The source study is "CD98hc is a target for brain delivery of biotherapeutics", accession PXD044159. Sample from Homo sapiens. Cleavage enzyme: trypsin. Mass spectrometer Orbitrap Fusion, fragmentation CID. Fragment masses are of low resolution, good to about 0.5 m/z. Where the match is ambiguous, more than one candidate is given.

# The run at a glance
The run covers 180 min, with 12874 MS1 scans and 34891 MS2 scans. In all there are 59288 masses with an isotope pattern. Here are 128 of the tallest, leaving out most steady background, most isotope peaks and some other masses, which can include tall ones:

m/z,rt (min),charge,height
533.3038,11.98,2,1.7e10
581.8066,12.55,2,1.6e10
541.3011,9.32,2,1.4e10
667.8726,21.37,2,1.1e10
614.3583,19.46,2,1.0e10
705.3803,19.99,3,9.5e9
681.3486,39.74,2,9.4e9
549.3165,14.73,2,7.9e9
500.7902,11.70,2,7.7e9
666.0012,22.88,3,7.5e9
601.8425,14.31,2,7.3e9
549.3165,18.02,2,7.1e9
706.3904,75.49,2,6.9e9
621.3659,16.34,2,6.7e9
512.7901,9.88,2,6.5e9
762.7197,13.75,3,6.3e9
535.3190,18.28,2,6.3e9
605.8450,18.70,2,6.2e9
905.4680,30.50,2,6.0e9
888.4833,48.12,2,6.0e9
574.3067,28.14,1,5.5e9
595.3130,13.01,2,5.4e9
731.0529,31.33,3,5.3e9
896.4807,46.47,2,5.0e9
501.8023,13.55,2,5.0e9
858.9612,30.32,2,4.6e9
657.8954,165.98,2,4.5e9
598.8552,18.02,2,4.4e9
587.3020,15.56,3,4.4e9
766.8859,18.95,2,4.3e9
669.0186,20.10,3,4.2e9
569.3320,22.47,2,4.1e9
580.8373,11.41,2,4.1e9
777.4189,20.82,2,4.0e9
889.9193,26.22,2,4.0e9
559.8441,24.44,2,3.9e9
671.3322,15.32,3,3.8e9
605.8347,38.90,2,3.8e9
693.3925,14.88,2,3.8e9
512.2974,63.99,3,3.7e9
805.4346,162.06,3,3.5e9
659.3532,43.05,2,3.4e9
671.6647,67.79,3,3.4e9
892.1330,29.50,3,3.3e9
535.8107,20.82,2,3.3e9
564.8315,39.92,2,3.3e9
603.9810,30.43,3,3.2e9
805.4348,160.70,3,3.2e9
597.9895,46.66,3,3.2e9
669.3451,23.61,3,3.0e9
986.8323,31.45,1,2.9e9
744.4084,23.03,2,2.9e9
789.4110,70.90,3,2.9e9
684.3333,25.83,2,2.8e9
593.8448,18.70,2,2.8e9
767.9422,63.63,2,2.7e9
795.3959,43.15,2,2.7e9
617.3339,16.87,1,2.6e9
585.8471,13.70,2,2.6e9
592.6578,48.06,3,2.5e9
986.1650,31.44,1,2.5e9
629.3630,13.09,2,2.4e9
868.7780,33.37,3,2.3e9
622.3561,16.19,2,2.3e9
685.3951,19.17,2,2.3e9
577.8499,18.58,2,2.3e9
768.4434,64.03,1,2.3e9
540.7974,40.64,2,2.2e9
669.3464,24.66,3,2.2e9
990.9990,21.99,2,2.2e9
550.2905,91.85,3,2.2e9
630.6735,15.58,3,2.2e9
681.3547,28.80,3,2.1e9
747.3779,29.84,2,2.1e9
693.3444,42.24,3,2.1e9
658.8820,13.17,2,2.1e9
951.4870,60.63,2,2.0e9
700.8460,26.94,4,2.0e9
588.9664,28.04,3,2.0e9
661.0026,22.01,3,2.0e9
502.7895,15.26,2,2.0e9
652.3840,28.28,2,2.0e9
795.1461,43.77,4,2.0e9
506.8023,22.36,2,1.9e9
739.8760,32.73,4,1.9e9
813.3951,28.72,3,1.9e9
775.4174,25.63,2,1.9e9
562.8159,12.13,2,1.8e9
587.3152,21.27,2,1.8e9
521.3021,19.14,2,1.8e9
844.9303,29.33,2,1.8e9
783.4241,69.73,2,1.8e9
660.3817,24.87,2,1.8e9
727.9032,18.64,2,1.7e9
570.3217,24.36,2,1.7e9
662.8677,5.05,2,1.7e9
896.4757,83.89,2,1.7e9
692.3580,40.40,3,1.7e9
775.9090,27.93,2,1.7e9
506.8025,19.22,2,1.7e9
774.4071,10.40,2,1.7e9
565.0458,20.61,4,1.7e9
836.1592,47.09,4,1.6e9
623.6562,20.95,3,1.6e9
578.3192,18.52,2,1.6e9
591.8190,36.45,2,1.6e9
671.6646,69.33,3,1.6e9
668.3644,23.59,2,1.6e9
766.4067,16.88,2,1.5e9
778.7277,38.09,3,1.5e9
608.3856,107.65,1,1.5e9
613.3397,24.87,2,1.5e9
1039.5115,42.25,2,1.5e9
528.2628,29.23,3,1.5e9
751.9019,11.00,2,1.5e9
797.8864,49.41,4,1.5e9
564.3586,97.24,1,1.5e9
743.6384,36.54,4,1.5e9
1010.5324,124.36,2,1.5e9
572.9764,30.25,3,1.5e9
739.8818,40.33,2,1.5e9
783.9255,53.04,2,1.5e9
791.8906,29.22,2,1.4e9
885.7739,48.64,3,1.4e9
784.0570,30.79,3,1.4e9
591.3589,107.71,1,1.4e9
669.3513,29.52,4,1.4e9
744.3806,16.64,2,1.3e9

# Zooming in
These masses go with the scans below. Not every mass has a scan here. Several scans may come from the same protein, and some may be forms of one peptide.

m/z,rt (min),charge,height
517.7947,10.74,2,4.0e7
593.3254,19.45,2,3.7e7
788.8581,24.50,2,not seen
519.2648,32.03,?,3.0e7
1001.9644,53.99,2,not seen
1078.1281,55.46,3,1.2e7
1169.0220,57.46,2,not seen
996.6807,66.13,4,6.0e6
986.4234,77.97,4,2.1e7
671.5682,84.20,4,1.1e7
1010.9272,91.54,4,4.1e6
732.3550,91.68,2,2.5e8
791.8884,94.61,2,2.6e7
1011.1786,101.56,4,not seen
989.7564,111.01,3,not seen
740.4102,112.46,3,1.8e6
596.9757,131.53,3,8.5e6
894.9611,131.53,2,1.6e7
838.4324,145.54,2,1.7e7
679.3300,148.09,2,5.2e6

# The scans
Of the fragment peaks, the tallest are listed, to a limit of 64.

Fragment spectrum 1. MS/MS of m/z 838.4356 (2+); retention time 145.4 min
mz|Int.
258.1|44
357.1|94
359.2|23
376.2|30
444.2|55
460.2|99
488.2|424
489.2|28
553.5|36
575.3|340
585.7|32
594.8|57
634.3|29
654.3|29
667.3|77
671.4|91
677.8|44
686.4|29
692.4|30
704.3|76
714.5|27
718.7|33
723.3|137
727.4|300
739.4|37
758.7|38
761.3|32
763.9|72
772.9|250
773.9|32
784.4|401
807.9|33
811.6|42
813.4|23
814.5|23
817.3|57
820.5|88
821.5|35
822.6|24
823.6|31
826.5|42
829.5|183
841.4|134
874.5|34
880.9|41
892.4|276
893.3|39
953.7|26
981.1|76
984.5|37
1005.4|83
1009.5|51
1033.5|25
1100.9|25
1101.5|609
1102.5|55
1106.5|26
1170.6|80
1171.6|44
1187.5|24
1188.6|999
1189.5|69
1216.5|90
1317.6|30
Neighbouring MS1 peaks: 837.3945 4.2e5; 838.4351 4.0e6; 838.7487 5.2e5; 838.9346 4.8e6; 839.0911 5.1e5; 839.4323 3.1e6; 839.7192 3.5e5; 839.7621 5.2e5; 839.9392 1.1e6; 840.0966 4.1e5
Fragment annotation: b1 359.2 | b2 460.2 | y4 488.2 | y4 isotope 489.2 | y5 575.3 | b4-NH3 654.3 | b4 671.4 | b5 784.4 | a6 813.4 | y7-H2O 817.3 | b6-H2O 823.6 | p-H2O++ 829.5 | b6 841.4 | y8 892.4 | y8 isotope 893.3 | y9 1005.4 | b8 1101.5 | b9-H2O 1170.6 | b9 1188.6 | b9 isotope 1189.5 | y11 1216.5 | y12 1317.6
Top hit: (tmt)-ETPNLGPYSPC(cam)VL
Conf.: almost certain, 99%

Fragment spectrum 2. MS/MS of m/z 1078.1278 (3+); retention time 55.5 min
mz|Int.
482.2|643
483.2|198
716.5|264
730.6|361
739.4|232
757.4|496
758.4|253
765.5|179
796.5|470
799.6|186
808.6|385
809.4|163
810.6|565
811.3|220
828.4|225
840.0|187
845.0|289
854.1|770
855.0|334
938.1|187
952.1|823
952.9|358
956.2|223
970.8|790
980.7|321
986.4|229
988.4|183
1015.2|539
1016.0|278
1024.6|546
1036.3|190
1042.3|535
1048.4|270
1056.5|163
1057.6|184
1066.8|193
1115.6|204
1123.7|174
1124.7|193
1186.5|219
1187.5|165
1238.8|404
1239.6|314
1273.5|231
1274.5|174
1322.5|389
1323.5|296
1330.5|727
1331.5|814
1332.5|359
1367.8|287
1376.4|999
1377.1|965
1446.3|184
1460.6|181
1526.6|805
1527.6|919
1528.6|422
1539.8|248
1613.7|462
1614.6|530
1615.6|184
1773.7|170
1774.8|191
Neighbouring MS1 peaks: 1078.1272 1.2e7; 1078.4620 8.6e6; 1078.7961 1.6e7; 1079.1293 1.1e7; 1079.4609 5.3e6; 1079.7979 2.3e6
Fragment annotation: y4 482.2 | y4 isotope 483.2 | b11++ 730.6 | b5-H2O 739.4 | b5 757.4 | b5 isotope 758.4 | b12++ 810.6 | b6-NH3 811.3 | b6 828.4 | b13-H2O++ 845.0 | b13++ 854.1 | b15++ 952.1 | y17++ 956.2 | b16++ 980.7 | y8 986.4 | b7 988.4 | y18++ 1036.3 | y10 1186.5 | y10 isotope 1187.5 | b21++ or y22++ 1238.8 | y11 1273.5 | y11 isotope 1274.5 | b10 1322.5 | b10 isotope 1323.5 | y12 1330.5 | b23++ 1376.4 | y14 1526.6 | y14 isotope 1527.6 | y15 1613.7 | y15 isotope 1614.6 | y16 1773.7 | y16 isotope 1774.8
Top hit: (tmt)-LGNNEAC(cam)SSC(cam)HC(cam)SPVGSLSTQC(cam)DSYGR
Conf.: almost certain, 99%

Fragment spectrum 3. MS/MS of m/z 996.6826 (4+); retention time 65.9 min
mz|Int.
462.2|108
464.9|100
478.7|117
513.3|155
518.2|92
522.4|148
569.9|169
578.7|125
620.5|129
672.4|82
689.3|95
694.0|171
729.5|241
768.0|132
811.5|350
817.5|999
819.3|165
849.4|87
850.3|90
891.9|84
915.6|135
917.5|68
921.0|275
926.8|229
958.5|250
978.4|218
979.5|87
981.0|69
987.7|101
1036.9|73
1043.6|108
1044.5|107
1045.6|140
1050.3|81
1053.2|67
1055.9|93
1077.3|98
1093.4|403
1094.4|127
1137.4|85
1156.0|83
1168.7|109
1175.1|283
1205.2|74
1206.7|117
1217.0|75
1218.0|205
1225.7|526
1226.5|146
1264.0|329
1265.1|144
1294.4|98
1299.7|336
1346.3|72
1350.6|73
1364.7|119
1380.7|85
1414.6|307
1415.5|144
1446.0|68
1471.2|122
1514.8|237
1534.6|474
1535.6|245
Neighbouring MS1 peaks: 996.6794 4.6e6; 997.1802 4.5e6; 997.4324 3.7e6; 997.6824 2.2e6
Fragment annotation: y4 462.2 | b6++ 478.7 | b2 518.2 | b7++ 522.4 | b8++ 578.7 | b4 672.4 | y6 689.3 | b10++ 694.0 | b11++ 729.5 | y14++ 768.0 | b19+++ 817.5 | b5 819.3 | y7 849.4 | y8 978.4 | y8 isotope 979.5 | y26+++ 981.0 | b7 1043.6 | y28+++ 1055.9 | y19++ 1077.3 | y9 1093.4 | y9 isotope 1094.4 | b28+++ 1137.4 | b29+++ 1175.1 | b19++ 1225.7 | y22++ 1264.0 | y23++ 1299.7 | b22++ 1346.3 | y12 1350.6 | b23-H2O++ 1380.7 | y25++ 1414.6 | b24++ 1446.0 | y26++ 1471.2 | y27++ or b12 1514.8 | y14 1534.6 | y14 isotope 1535.6
Top hit: (tmt)-C(cam)QPGFHSLTEAGC(cam)RPC(cam)SC(cam)DPSGSIDEC(cam)NIETGR
Conf.: almost certain, 99%

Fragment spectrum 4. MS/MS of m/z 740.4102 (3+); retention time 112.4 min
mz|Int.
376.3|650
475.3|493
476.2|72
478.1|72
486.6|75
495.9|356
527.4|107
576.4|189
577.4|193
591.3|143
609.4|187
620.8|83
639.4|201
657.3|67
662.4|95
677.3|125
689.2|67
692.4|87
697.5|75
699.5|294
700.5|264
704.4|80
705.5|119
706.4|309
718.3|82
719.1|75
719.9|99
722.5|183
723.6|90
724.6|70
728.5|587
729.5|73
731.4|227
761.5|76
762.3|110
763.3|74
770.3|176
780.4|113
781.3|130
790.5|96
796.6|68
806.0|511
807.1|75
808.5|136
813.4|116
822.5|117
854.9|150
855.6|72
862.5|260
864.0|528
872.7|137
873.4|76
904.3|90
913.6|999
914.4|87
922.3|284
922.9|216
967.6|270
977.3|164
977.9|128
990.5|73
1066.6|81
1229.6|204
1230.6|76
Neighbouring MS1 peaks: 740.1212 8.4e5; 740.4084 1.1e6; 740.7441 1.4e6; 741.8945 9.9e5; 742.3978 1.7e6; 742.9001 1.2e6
Fragment annotation: y1 376.3 | y2 475.3 | y2 isotope 476.2 | y7++ 495.9 | y3 576.4 | y8++ 577.4 | b6-H2O 591.3 | b6 609.4 | y9++ 620.8 | b7-H2O 662.4 | y4 677.3 | y11-H2O++ 697.5 | y11++ 706.4 | y12-H2O++ 761.5 | y12++ 770.3 | b8-H2O 790.5 | y13++ 806.0 | b8 808.5 | b16-H2O++ 813.4 | b16++ 822.5 | y14++ 862.5 | b17-H2O++ 864.0 | b18-H2O++ 913.6 | b18++ 922.9 | y16++ 967.6 | y7 990.5 | b11 1066.6 | b12 1229.6 | b12 isotope 1230.6
Top hit: VSVPLIAQGNSYPSETTVK(tmt)
Conf.: almost certain, 99%

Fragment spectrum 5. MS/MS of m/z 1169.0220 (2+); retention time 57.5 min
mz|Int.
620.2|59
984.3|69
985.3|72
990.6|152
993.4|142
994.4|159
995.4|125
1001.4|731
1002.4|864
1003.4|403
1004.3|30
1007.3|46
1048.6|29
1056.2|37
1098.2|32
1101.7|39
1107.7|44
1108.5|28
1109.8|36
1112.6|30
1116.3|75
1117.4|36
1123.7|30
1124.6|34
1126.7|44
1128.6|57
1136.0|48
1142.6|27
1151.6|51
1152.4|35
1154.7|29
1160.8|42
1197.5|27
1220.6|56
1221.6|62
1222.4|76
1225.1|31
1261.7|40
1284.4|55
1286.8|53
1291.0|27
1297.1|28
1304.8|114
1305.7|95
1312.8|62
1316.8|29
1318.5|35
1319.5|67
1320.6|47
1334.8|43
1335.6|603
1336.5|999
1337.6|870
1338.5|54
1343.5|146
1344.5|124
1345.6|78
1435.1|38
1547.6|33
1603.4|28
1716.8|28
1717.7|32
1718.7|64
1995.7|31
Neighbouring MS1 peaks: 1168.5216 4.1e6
Fragment annotation: y5 620.2 | y9-NH3 984.3 | b6 994.4 | b6 isotope 995.4 | y9 1001.4 | b7 1108.5 | b8 1221.6 | b9-H2O 1318.5 | b9-NH3 1319.5 | b9-NH3 isotope 1320.6 | b9 1336.5 | b9 isotope 1337.6 | y12 1343.5 | y12 isotope 1344.5 | b11 1547.6 | b13 1717.7
Top hit: (tmt)-LC(cam)Q(deam)C(cam)SDNIDPNAVGNC(cam)NR
Conf.: less likely, 15%
Lower-ranked matches: (tmt)-LC(cam)QC(cam)SDNIDPNAVGNC(cam)NR as its M+1 isotope [less likely, 15%]; (tmt)-LC(cam)QC(cam)SDN(deam)IDPNAVGNC(cam)NR [less likely, 15%]; (tmt)-LC(cam)QC(cam)SDNIDPN(deam)AVGNC(cam)NR [less likely, 5%]

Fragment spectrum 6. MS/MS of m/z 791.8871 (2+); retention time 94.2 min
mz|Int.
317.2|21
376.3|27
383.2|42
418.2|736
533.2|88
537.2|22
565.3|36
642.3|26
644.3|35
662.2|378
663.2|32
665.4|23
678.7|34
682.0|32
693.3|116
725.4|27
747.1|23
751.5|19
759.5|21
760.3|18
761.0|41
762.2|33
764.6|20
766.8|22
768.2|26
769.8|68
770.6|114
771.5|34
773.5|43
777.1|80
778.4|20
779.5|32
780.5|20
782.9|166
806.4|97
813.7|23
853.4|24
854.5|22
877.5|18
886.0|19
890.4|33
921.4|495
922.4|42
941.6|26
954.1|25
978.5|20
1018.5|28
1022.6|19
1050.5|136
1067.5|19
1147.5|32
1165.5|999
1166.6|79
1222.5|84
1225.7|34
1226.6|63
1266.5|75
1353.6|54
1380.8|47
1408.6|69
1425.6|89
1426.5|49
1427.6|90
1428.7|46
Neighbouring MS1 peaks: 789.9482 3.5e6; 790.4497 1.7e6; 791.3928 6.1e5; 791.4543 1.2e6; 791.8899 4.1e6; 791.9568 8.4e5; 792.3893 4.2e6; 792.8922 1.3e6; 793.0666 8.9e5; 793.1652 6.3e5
Fragment annotation: b1 317.2 | b2 or y3 418.2 | y4 533.2 | a3 537.2 | b3 565.3 | y5-H2O 644.3 | y5 662.2 | y5 isotope 663.2 | a4 665.4 | b4 693.3 | y6 777.1 | a5 778.4 | p-H2O++ 782.9 | b5 806.4 | y7 890.4 | b6 921.4 | b6 isotope 922.4 | y8 1018.5 | b7 1050.5 | y9 1165.5 | y9 isotope 1166.6 | b9 1222.5 | y10 1266.5 | b10 1408.6
Top hit: (tmt)-STFQIDEDGWR
Conf.: almost certain, 99%

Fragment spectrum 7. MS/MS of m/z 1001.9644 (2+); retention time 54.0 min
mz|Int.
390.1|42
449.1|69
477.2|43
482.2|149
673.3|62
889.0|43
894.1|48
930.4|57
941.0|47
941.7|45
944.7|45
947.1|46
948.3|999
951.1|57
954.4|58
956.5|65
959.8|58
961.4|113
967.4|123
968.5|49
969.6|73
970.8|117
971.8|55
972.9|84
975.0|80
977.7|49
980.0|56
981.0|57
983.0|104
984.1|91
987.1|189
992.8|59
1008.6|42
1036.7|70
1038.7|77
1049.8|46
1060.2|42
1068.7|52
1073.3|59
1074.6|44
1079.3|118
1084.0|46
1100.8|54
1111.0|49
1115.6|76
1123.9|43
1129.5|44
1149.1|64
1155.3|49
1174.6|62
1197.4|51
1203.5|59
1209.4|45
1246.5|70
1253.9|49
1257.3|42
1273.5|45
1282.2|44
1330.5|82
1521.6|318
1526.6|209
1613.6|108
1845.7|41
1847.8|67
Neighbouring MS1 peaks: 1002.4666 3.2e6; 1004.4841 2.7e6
Against scan 2, this peptide measures about 1229.45 Da lighter. Shared peaks include scan 2's y4, y11, y12, y14 and y15.
Fragment annotation: b1 390.1 | a2 449.1 | b2 477.2 | y4 482.2 | b4 673.3 | b7 930.4 | y9 1073.3 | b10 1246.5 | y11 1273.5 | y12 1330.5 | b12 1521.6 | y14 1526.6 | y15 1613.6
Top hit: (tmt)-C(cam)SPVGSLSTQC(cam)DSYGR
Conf.: highly likely, 85%

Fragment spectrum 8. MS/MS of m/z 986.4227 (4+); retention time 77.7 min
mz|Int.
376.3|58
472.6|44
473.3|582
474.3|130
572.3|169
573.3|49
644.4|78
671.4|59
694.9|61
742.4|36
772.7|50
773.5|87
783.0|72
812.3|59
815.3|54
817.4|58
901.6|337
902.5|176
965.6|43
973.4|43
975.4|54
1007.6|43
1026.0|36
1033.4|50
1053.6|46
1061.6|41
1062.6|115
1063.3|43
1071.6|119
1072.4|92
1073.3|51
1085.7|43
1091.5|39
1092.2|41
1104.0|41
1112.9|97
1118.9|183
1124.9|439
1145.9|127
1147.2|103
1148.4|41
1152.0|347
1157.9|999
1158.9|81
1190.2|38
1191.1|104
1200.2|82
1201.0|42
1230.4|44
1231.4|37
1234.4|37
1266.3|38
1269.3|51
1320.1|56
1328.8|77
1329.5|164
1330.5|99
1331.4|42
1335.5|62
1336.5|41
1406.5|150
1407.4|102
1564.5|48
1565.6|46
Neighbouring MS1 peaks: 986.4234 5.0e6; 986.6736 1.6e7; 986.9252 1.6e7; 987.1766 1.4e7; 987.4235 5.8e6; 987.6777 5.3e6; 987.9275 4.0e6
Fragment annotation: y1 376.3 | y2 473.3 | y2 isotope 474.3 | y3 572.3 | y3 isotope 573.3 | y11++ 644.4 | y4 671.4 | y5 742.4 | b5 812.3 | y15++ 901.6 | y6 902.5 | y16++ 965.6 | b6 975.4 | b18-H2O++ 1062.6 | b18++ 1071.6 | y20++ 1190.2 | b20-H2O++ 1191.1 | b20++ 1200.2 | b9 1234.4 | b10 1335.5 | b10 isotope 1336.5 | b11 1406.5 | b11 isotope 1407.4 | b13 1564.5 | b13 isotope 1565.6
Top hit: (tmt)-C(cam)SDGYYGDSTAGTSSDC(cam)QPC(cam)PC(cam)PGGSSC(cam)AVVPK(tmt)
Conf.: almost certain, 99%

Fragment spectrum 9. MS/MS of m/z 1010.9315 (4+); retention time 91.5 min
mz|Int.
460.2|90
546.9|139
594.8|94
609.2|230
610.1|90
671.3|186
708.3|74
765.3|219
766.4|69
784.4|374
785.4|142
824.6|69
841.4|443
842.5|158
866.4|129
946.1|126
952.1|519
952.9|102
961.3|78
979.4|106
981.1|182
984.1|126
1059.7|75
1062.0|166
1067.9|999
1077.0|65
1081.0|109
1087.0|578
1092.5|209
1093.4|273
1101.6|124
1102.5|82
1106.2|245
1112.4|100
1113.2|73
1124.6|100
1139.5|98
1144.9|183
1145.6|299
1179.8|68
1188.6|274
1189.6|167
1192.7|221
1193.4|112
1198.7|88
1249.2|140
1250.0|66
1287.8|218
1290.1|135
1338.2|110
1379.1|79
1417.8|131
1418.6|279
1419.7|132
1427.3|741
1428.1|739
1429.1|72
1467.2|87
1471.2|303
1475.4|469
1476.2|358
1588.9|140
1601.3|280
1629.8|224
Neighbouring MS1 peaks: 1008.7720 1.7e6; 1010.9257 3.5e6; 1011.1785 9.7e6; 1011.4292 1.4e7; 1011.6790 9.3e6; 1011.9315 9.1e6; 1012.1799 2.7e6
Against scan 1, this peptide measures about 2364.84 Da heavier. Recurring here: scan 1's b2, b4, b5, b6, b8 and b9.
Fragment annotation: b2 460.2 | y9++ 546.9 | b9++ 594.8 | y4 609.2 | y4 isotope 610.1 | b4 671.3 | y5 708.3 | y6 765.3 | b5 784.4 | b5 isotope 785.4 | b6 841.4 | b6 isotope 842.5 | y7 866.4 | y24+++ 952.1 | y18-H2O++ or y27+++ 1067.9 | y18++ 1077.0 | y9 1092.5 | b8 1101.6 | b8 isotope 1102.5 | y19++ 1112.4 | b9 1188.6 | b9 isotope 1189.6 | y20++ 1192.7 | y21++ 1249.2 | b23++ 1417.8 | y24++ 1427.3 | b24++ 1475.4
Top hit: (tmt)-ETPNLGPYSPC(cam)VLC(cam)AC(cam)NGHSETC(cam)DPETGVC(cam)NC(cam)R
Conf.: almost certain, 99%

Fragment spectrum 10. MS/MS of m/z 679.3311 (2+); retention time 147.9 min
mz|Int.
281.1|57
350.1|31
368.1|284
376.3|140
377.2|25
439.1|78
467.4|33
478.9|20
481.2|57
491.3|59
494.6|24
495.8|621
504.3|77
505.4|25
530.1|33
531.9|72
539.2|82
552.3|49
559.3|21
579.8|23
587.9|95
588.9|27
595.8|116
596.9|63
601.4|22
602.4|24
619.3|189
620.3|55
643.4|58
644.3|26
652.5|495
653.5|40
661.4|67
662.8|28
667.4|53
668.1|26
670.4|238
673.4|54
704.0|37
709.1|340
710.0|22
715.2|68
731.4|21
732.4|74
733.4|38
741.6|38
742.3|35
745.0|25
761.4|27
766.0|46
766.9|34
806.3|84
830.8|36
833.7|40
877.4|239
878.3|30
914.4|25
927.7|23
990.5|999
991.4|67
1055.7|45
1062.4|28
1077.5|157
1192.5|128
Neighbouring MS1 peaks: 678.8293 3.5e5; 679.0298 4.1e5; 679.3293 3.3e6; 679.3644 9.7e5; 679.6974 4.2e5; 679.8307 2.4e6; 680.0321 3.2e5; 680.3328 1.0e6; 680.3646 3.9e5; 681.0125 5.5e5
Fragment annotation: y2 281.1 | y3-H2O 350.1 | y3 368.1 | y4 481.2 | y5 552.3 | b3 643.4 | b3 isotope 644.3 | p-H2O++ 670.4 | y6 715.2 | b4 806.3 | b5 877.4 | b6 990.5 | b6 isotope 991.4 | b7 1077.5 | b8 1192.5
Top hit: (tmt)-SYYYAISDF
Conf.: almost certain, 99%

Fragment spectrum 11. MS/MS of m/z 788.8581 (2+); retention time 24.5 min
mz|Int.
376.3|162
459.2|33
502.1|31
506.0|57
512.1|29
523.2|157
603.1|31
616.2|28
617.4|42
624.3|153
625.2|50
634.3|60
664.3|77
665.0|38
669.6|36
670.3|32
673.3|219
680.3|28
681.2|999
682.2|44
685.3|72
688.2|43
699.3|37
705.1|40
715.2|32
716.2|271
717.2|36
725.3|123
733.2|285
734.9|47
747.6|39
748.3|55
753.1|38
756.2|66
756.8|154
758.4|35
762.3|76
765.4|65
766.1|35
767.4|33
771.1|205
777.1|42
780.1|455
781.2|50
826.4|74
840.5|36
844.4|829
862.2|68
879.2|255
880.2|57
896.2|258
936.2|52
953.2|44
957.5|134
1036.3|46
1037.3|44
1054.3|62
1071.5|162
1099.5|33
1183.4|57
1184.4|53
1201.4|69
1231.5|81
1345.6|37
Fragment annotation: y1 376.3 | b4 506.0 | y2 523.2 | b5-NH3 603.1 | y8++ 616.2 | y3 624.3 | y3 isotope 625.2 | y9++ 673.3 | y4 681.2 | y4 isotope 682.2 | b6-H2O 715.2 | b6-NH3 716.2 | b6-NH3 isotope 717.2 | b6 733.2 | p-H2O++ 780.1 | y5-H2O 826.4 | y5 844.4 | b7-NH3 879.2 | b7-NH3 isotope 880.2 | b7 896.2 | b8-NH3 936.2 | b8 953.2 | y6 957.5 | b9-H2O 1036.3 | b9 1054.3 | y7 1071.5 | b10-H2O 1183.4 | b10 1201.4 | y8 1231.5 | y9 1345.6
Top hit: AC(cam)NC(cam)NLYGTM(ox)K(tmt)
Conf.: almost certain, 99%

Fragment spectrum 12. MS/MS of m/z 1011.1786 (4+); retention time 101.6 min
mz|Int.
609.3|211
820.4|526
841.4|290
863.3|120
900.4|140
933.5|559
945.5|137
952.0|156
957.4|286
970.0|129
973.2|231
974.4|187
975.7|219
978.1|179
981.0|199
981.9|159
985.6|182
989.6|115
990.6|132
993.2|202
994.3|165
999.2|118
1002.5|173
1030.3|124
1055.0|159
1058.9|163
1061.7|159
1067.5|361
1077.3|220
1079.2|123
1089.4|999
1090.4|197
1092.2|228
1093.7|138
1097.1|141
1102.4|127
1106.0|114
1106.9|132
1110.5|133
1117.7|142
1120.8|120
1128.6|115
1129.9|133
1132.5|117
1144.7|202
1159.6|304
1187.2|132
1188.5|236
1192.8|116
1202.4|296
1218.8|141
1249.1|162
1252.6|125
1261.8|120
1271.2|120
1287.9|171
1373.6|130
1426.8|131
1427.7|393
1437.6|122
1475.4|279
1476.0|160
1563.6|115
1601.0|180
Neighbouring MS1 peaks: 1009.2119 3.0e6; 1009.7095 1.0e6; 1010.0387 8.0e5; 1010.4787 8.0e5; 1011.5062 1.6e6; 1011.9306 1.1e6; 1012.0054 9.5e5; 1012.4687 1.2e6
Fragment annotation: no ion series assigned
Top hit: not identified

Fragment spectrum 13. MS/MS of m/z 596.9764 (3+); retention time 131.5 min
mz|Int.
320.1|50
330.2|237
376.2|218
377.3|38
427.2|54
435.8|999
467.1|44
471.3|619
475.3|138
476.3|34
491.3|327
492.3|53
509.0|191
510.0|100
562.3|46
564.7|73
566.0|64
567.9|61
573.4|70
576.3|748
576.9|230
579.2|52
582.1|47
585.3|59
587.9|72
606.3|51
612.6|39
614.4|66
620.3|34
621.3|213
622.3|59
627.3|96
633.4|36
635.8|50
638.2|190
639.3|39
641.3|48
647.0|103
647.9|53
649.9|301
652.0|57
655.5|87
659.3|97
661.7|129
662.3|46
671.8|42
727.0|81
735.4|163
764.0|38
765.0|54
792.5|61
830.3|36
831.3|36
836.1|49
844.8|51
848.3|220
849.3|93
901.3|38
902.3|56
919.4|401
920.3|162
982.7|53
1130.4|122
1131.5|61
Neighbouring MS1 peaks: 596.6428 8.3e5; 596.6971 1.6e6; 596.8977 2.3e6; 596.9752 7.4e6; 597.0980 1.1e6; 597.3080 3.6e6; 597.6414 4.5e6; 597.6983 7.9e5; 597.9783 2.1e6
Fragment annotation: b3 320.1 | y4++ 330.2 | y1 376.2 | y1 isotope 377.3 | y6++ 435.8 | b4 467.1 | y7++ 471.3 | y2 491.3 | y2 isotope 492.3 | b10++ 509.0 | y3 562.3 | y9++ 576.3 | b12++ 614.4 | b6-NH3 621.3 | b6-NH3 isotope 622.3 | y10++ 633.4 | b6 638.2 | b6 isotope 639.3 | b13++ 649.9 | y4 659.3 | y11++ 661.7 | y12++ or b7 735.4 | b8-H2O 830.3 | b8 848.3 | b8 isotope 849.3 | b9-H2O 901.3 | b9-NH3 902.3 | b9 919.4 | b9 isotope 920.3 | b11 1130.4 | b11 isotope 1131.5
Top hit: DGFFGNPLAPNPADK(tmt)
Conf.: almost certain, 99%

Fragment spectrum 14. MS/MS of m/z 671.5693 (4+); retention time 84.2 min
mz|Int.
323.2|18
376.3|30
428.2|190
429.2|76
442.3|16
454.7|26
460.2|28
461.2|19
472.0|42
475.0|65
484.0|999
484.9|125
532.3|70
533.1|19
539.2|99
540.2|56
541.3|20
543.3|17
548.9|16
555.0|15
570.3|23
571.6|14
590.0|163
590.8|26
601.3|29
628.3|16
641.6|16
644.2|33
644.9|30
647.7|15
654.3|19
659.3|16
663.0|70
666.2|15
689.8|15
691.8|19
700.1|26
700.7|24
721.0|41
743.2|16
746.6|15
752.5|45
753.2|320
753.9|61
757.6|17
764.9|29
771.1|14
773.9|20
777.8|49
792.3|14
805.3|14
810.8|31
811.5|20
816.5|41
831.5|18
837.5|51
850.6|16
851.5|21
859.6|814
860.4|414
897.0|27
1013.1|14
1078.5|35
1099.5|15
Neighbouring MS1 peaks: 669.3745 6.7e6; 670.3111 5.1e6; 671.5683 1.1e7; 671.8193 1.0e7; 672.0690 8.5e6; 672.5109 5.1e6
Fragment annotation: y4 428.2 | y4 isotope 429.2 | y13+++ or y9++ 484.0 | b7++ 590.0 | y14++ or b17+++ 753.2 | y8-H2O 851.5 | b12++ 859.6
Top hit: (tmt)-RC(cam)ELC(cam)DDGYFGDPLGRN(deam)GPVR
Conf.: highly likely, 95%

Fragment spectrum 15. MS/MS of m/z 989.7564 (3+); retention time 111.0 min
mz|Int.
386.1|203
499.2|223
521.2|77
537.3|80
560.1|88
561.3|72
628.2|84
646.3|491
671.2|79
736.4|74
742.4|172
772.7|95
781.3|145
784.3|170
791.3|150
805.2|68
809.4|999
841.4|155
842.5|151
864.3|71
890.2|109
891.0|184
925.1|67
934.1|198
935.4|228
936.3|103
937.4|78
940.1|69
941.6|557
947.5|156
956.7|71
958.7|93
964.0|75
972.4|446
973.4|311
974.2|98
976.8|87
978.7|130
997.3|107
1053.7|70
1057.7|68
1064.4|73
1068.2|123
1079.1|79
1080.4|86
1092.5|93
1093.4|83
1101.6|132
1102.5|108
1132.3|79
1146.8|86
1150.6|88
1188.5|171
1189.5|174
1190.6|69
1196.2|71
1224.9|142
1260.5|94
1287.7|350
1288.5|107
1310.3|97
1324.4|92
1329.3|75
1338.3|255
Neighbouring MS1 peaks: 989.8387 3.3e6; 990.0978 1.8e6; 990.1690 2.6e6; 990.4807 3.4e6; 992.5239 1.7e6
Relative to scan 9, the neutral mass is about 1073.45 Da lighter. Recurring here: scan 9's b4, b5, b6, b8 and b9. Shifted by that mass, divided by the ion's charge: that scan's y24++ to 890.2 (y15++ here).
Fragment annotation: b4 671.2 | b12++ 772.7 | b5 784.3 | y7 805.2 | b6 841.4 | y15++ 890.2 | y16++ 934.1 | y18++ 1064.4 | y9 1079.1 | y19++ 1092.5 | b8 1101.6 | b8 isotope 1102.5 | y10-H2O 1132.3 | y10 1150.6 | b9 1188.5 | y11 1310.3
Top hit: (tmt)-ETPNLGPYSPC(cam)VLC(cam)AC(cam)NGHSETC(cam)D
Conf.: highly likely, 90%

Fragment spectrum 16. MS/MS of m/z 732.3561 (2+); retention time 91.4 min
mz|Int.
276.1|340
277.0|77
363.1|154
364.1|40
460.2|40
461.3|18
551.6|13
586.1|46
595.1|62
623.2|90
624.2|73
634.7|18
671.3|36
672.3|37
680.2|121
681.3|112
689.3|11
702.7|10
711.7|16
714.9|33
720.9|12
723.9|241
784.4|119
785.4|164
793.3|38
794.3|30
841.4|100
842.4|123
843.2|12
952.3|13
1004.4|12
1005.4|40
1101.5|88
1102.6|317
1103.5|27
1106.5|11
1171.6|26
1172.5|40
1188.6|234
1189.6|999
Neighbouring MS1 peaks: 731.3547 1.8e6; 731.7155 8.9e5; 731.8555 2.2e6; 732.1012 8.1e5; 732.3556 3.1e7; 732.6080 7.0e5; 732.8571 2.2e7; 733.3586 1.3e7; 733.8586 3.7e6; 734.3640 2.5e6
Compared with scan 1, the neutral mass is about 212.16 Da lighter. Shared peaks include that scan's b2, b4, b5, b6, b8 and b9. Moved by the same mass: that scan's y4 to 276.1 (y2 here), y5 to 363.1 (y3 here), y8 to 680.2 (y6 here), y9 to 793.3 (y7 here).
Fragment annotation: y2 276.1 | y3 363.1 | y3 isotope 364.1 | b2 460.2 | y5 623.2 | b4 671.3 | y6 680.2 | b5 784.4 | y7 793.3 | b6 841.4 | b8 1101.5 | b9-NH3 1171.6 | b9 1188.6
Top hit: (tmt)-ETPNLGPYSPC(cam)
Conf.: almost certain, 99%

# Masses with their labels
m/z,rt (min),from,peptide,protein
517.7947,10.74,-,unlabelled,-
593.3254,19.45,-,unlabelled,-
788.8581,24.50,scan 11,AC(cam)NC(cam)NLYGTM(ox)K(tmt),LAMC1
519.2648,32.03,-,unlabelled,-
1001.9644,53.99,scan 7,(tmt)-C(cam)SPVGSLSTQC(cam)DSYGR,LAMC1
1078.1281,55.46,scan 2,(tmt)-LGNNEAC(cam)SSC(cam)HC(cam)SPVGSLSTQC(cam)DSYGR,LAMC1
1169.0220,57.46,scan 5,(tmt)-LC(cam)Q(deam)C(cam)SDNIDPNAVGNC(cam)NR (only a guess),"LAMC1, if the peptide is right"
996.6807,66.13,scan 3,(tmt)-C(cam)QPGFHSLTEAGC(cam)RPC(cam)SC(cam)DPSGSIDEC(cam)NIETGR,LAMC1
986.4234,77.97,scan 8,(tmt)-C(cam)SDGYYGDSTAGTSSDC(cam)QPC(cam)PC(cam)PGGSSC(cam)AVVPK(tmt),LAMC1
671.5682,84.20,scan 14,(tmt)-RC(cam)ELC(cam)DDGYFGDPLGRN(deam)GPVR,LAMC1
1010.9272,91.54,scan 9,(tmt)-ETPNLGPYSPC(cam)VLC(cam)AC(cam)NGHSETC(cam)DPETGVC(cam)NC(cam)R,LAMC1
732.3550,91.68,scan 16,(tmt)-ETPNLGPYSPC(cam),LAMC1
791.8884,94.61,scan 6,(tmt)-STFQIDEDGWR,LAMC1
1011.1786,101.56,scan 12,unlabelled,-
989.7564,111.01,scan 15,(tmt)-ETPNLGPYSPC(cam)VLC(cam)AC(cam)NGHSETC(cam)D,LAMC1
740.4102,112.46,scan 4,VSVPLIAQGNSYPSETTVK(tmt),LAMC1
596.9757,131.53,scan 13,DGFFGNPLAPNPADK(tmt),LAMC1
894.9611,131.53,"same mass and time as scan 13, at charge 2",DGFFGNPLAPNPADK(tmt),LAMC1
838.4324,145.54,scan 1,(tmt)-ETPNLGPYSPC(cam)VL,LAMC1
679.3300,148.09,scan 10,(tmt)-SYYYAISDF,LAMC1

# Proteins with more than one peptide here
- Scans 1, 2, 3, 4, 6, 7, 8, 9, 10, 11, 13, 14, 15 and 16: 14 peptides of Laminin subunit gamma-1 (LAMC1, P11047). These scans cover residues 272-280, 389-415, 430-462, 517-527, 604-622, 711-743, 754-786, 803-823, 866-880 and 883-893 of its 1609 residues. Scan 5 may belong here too.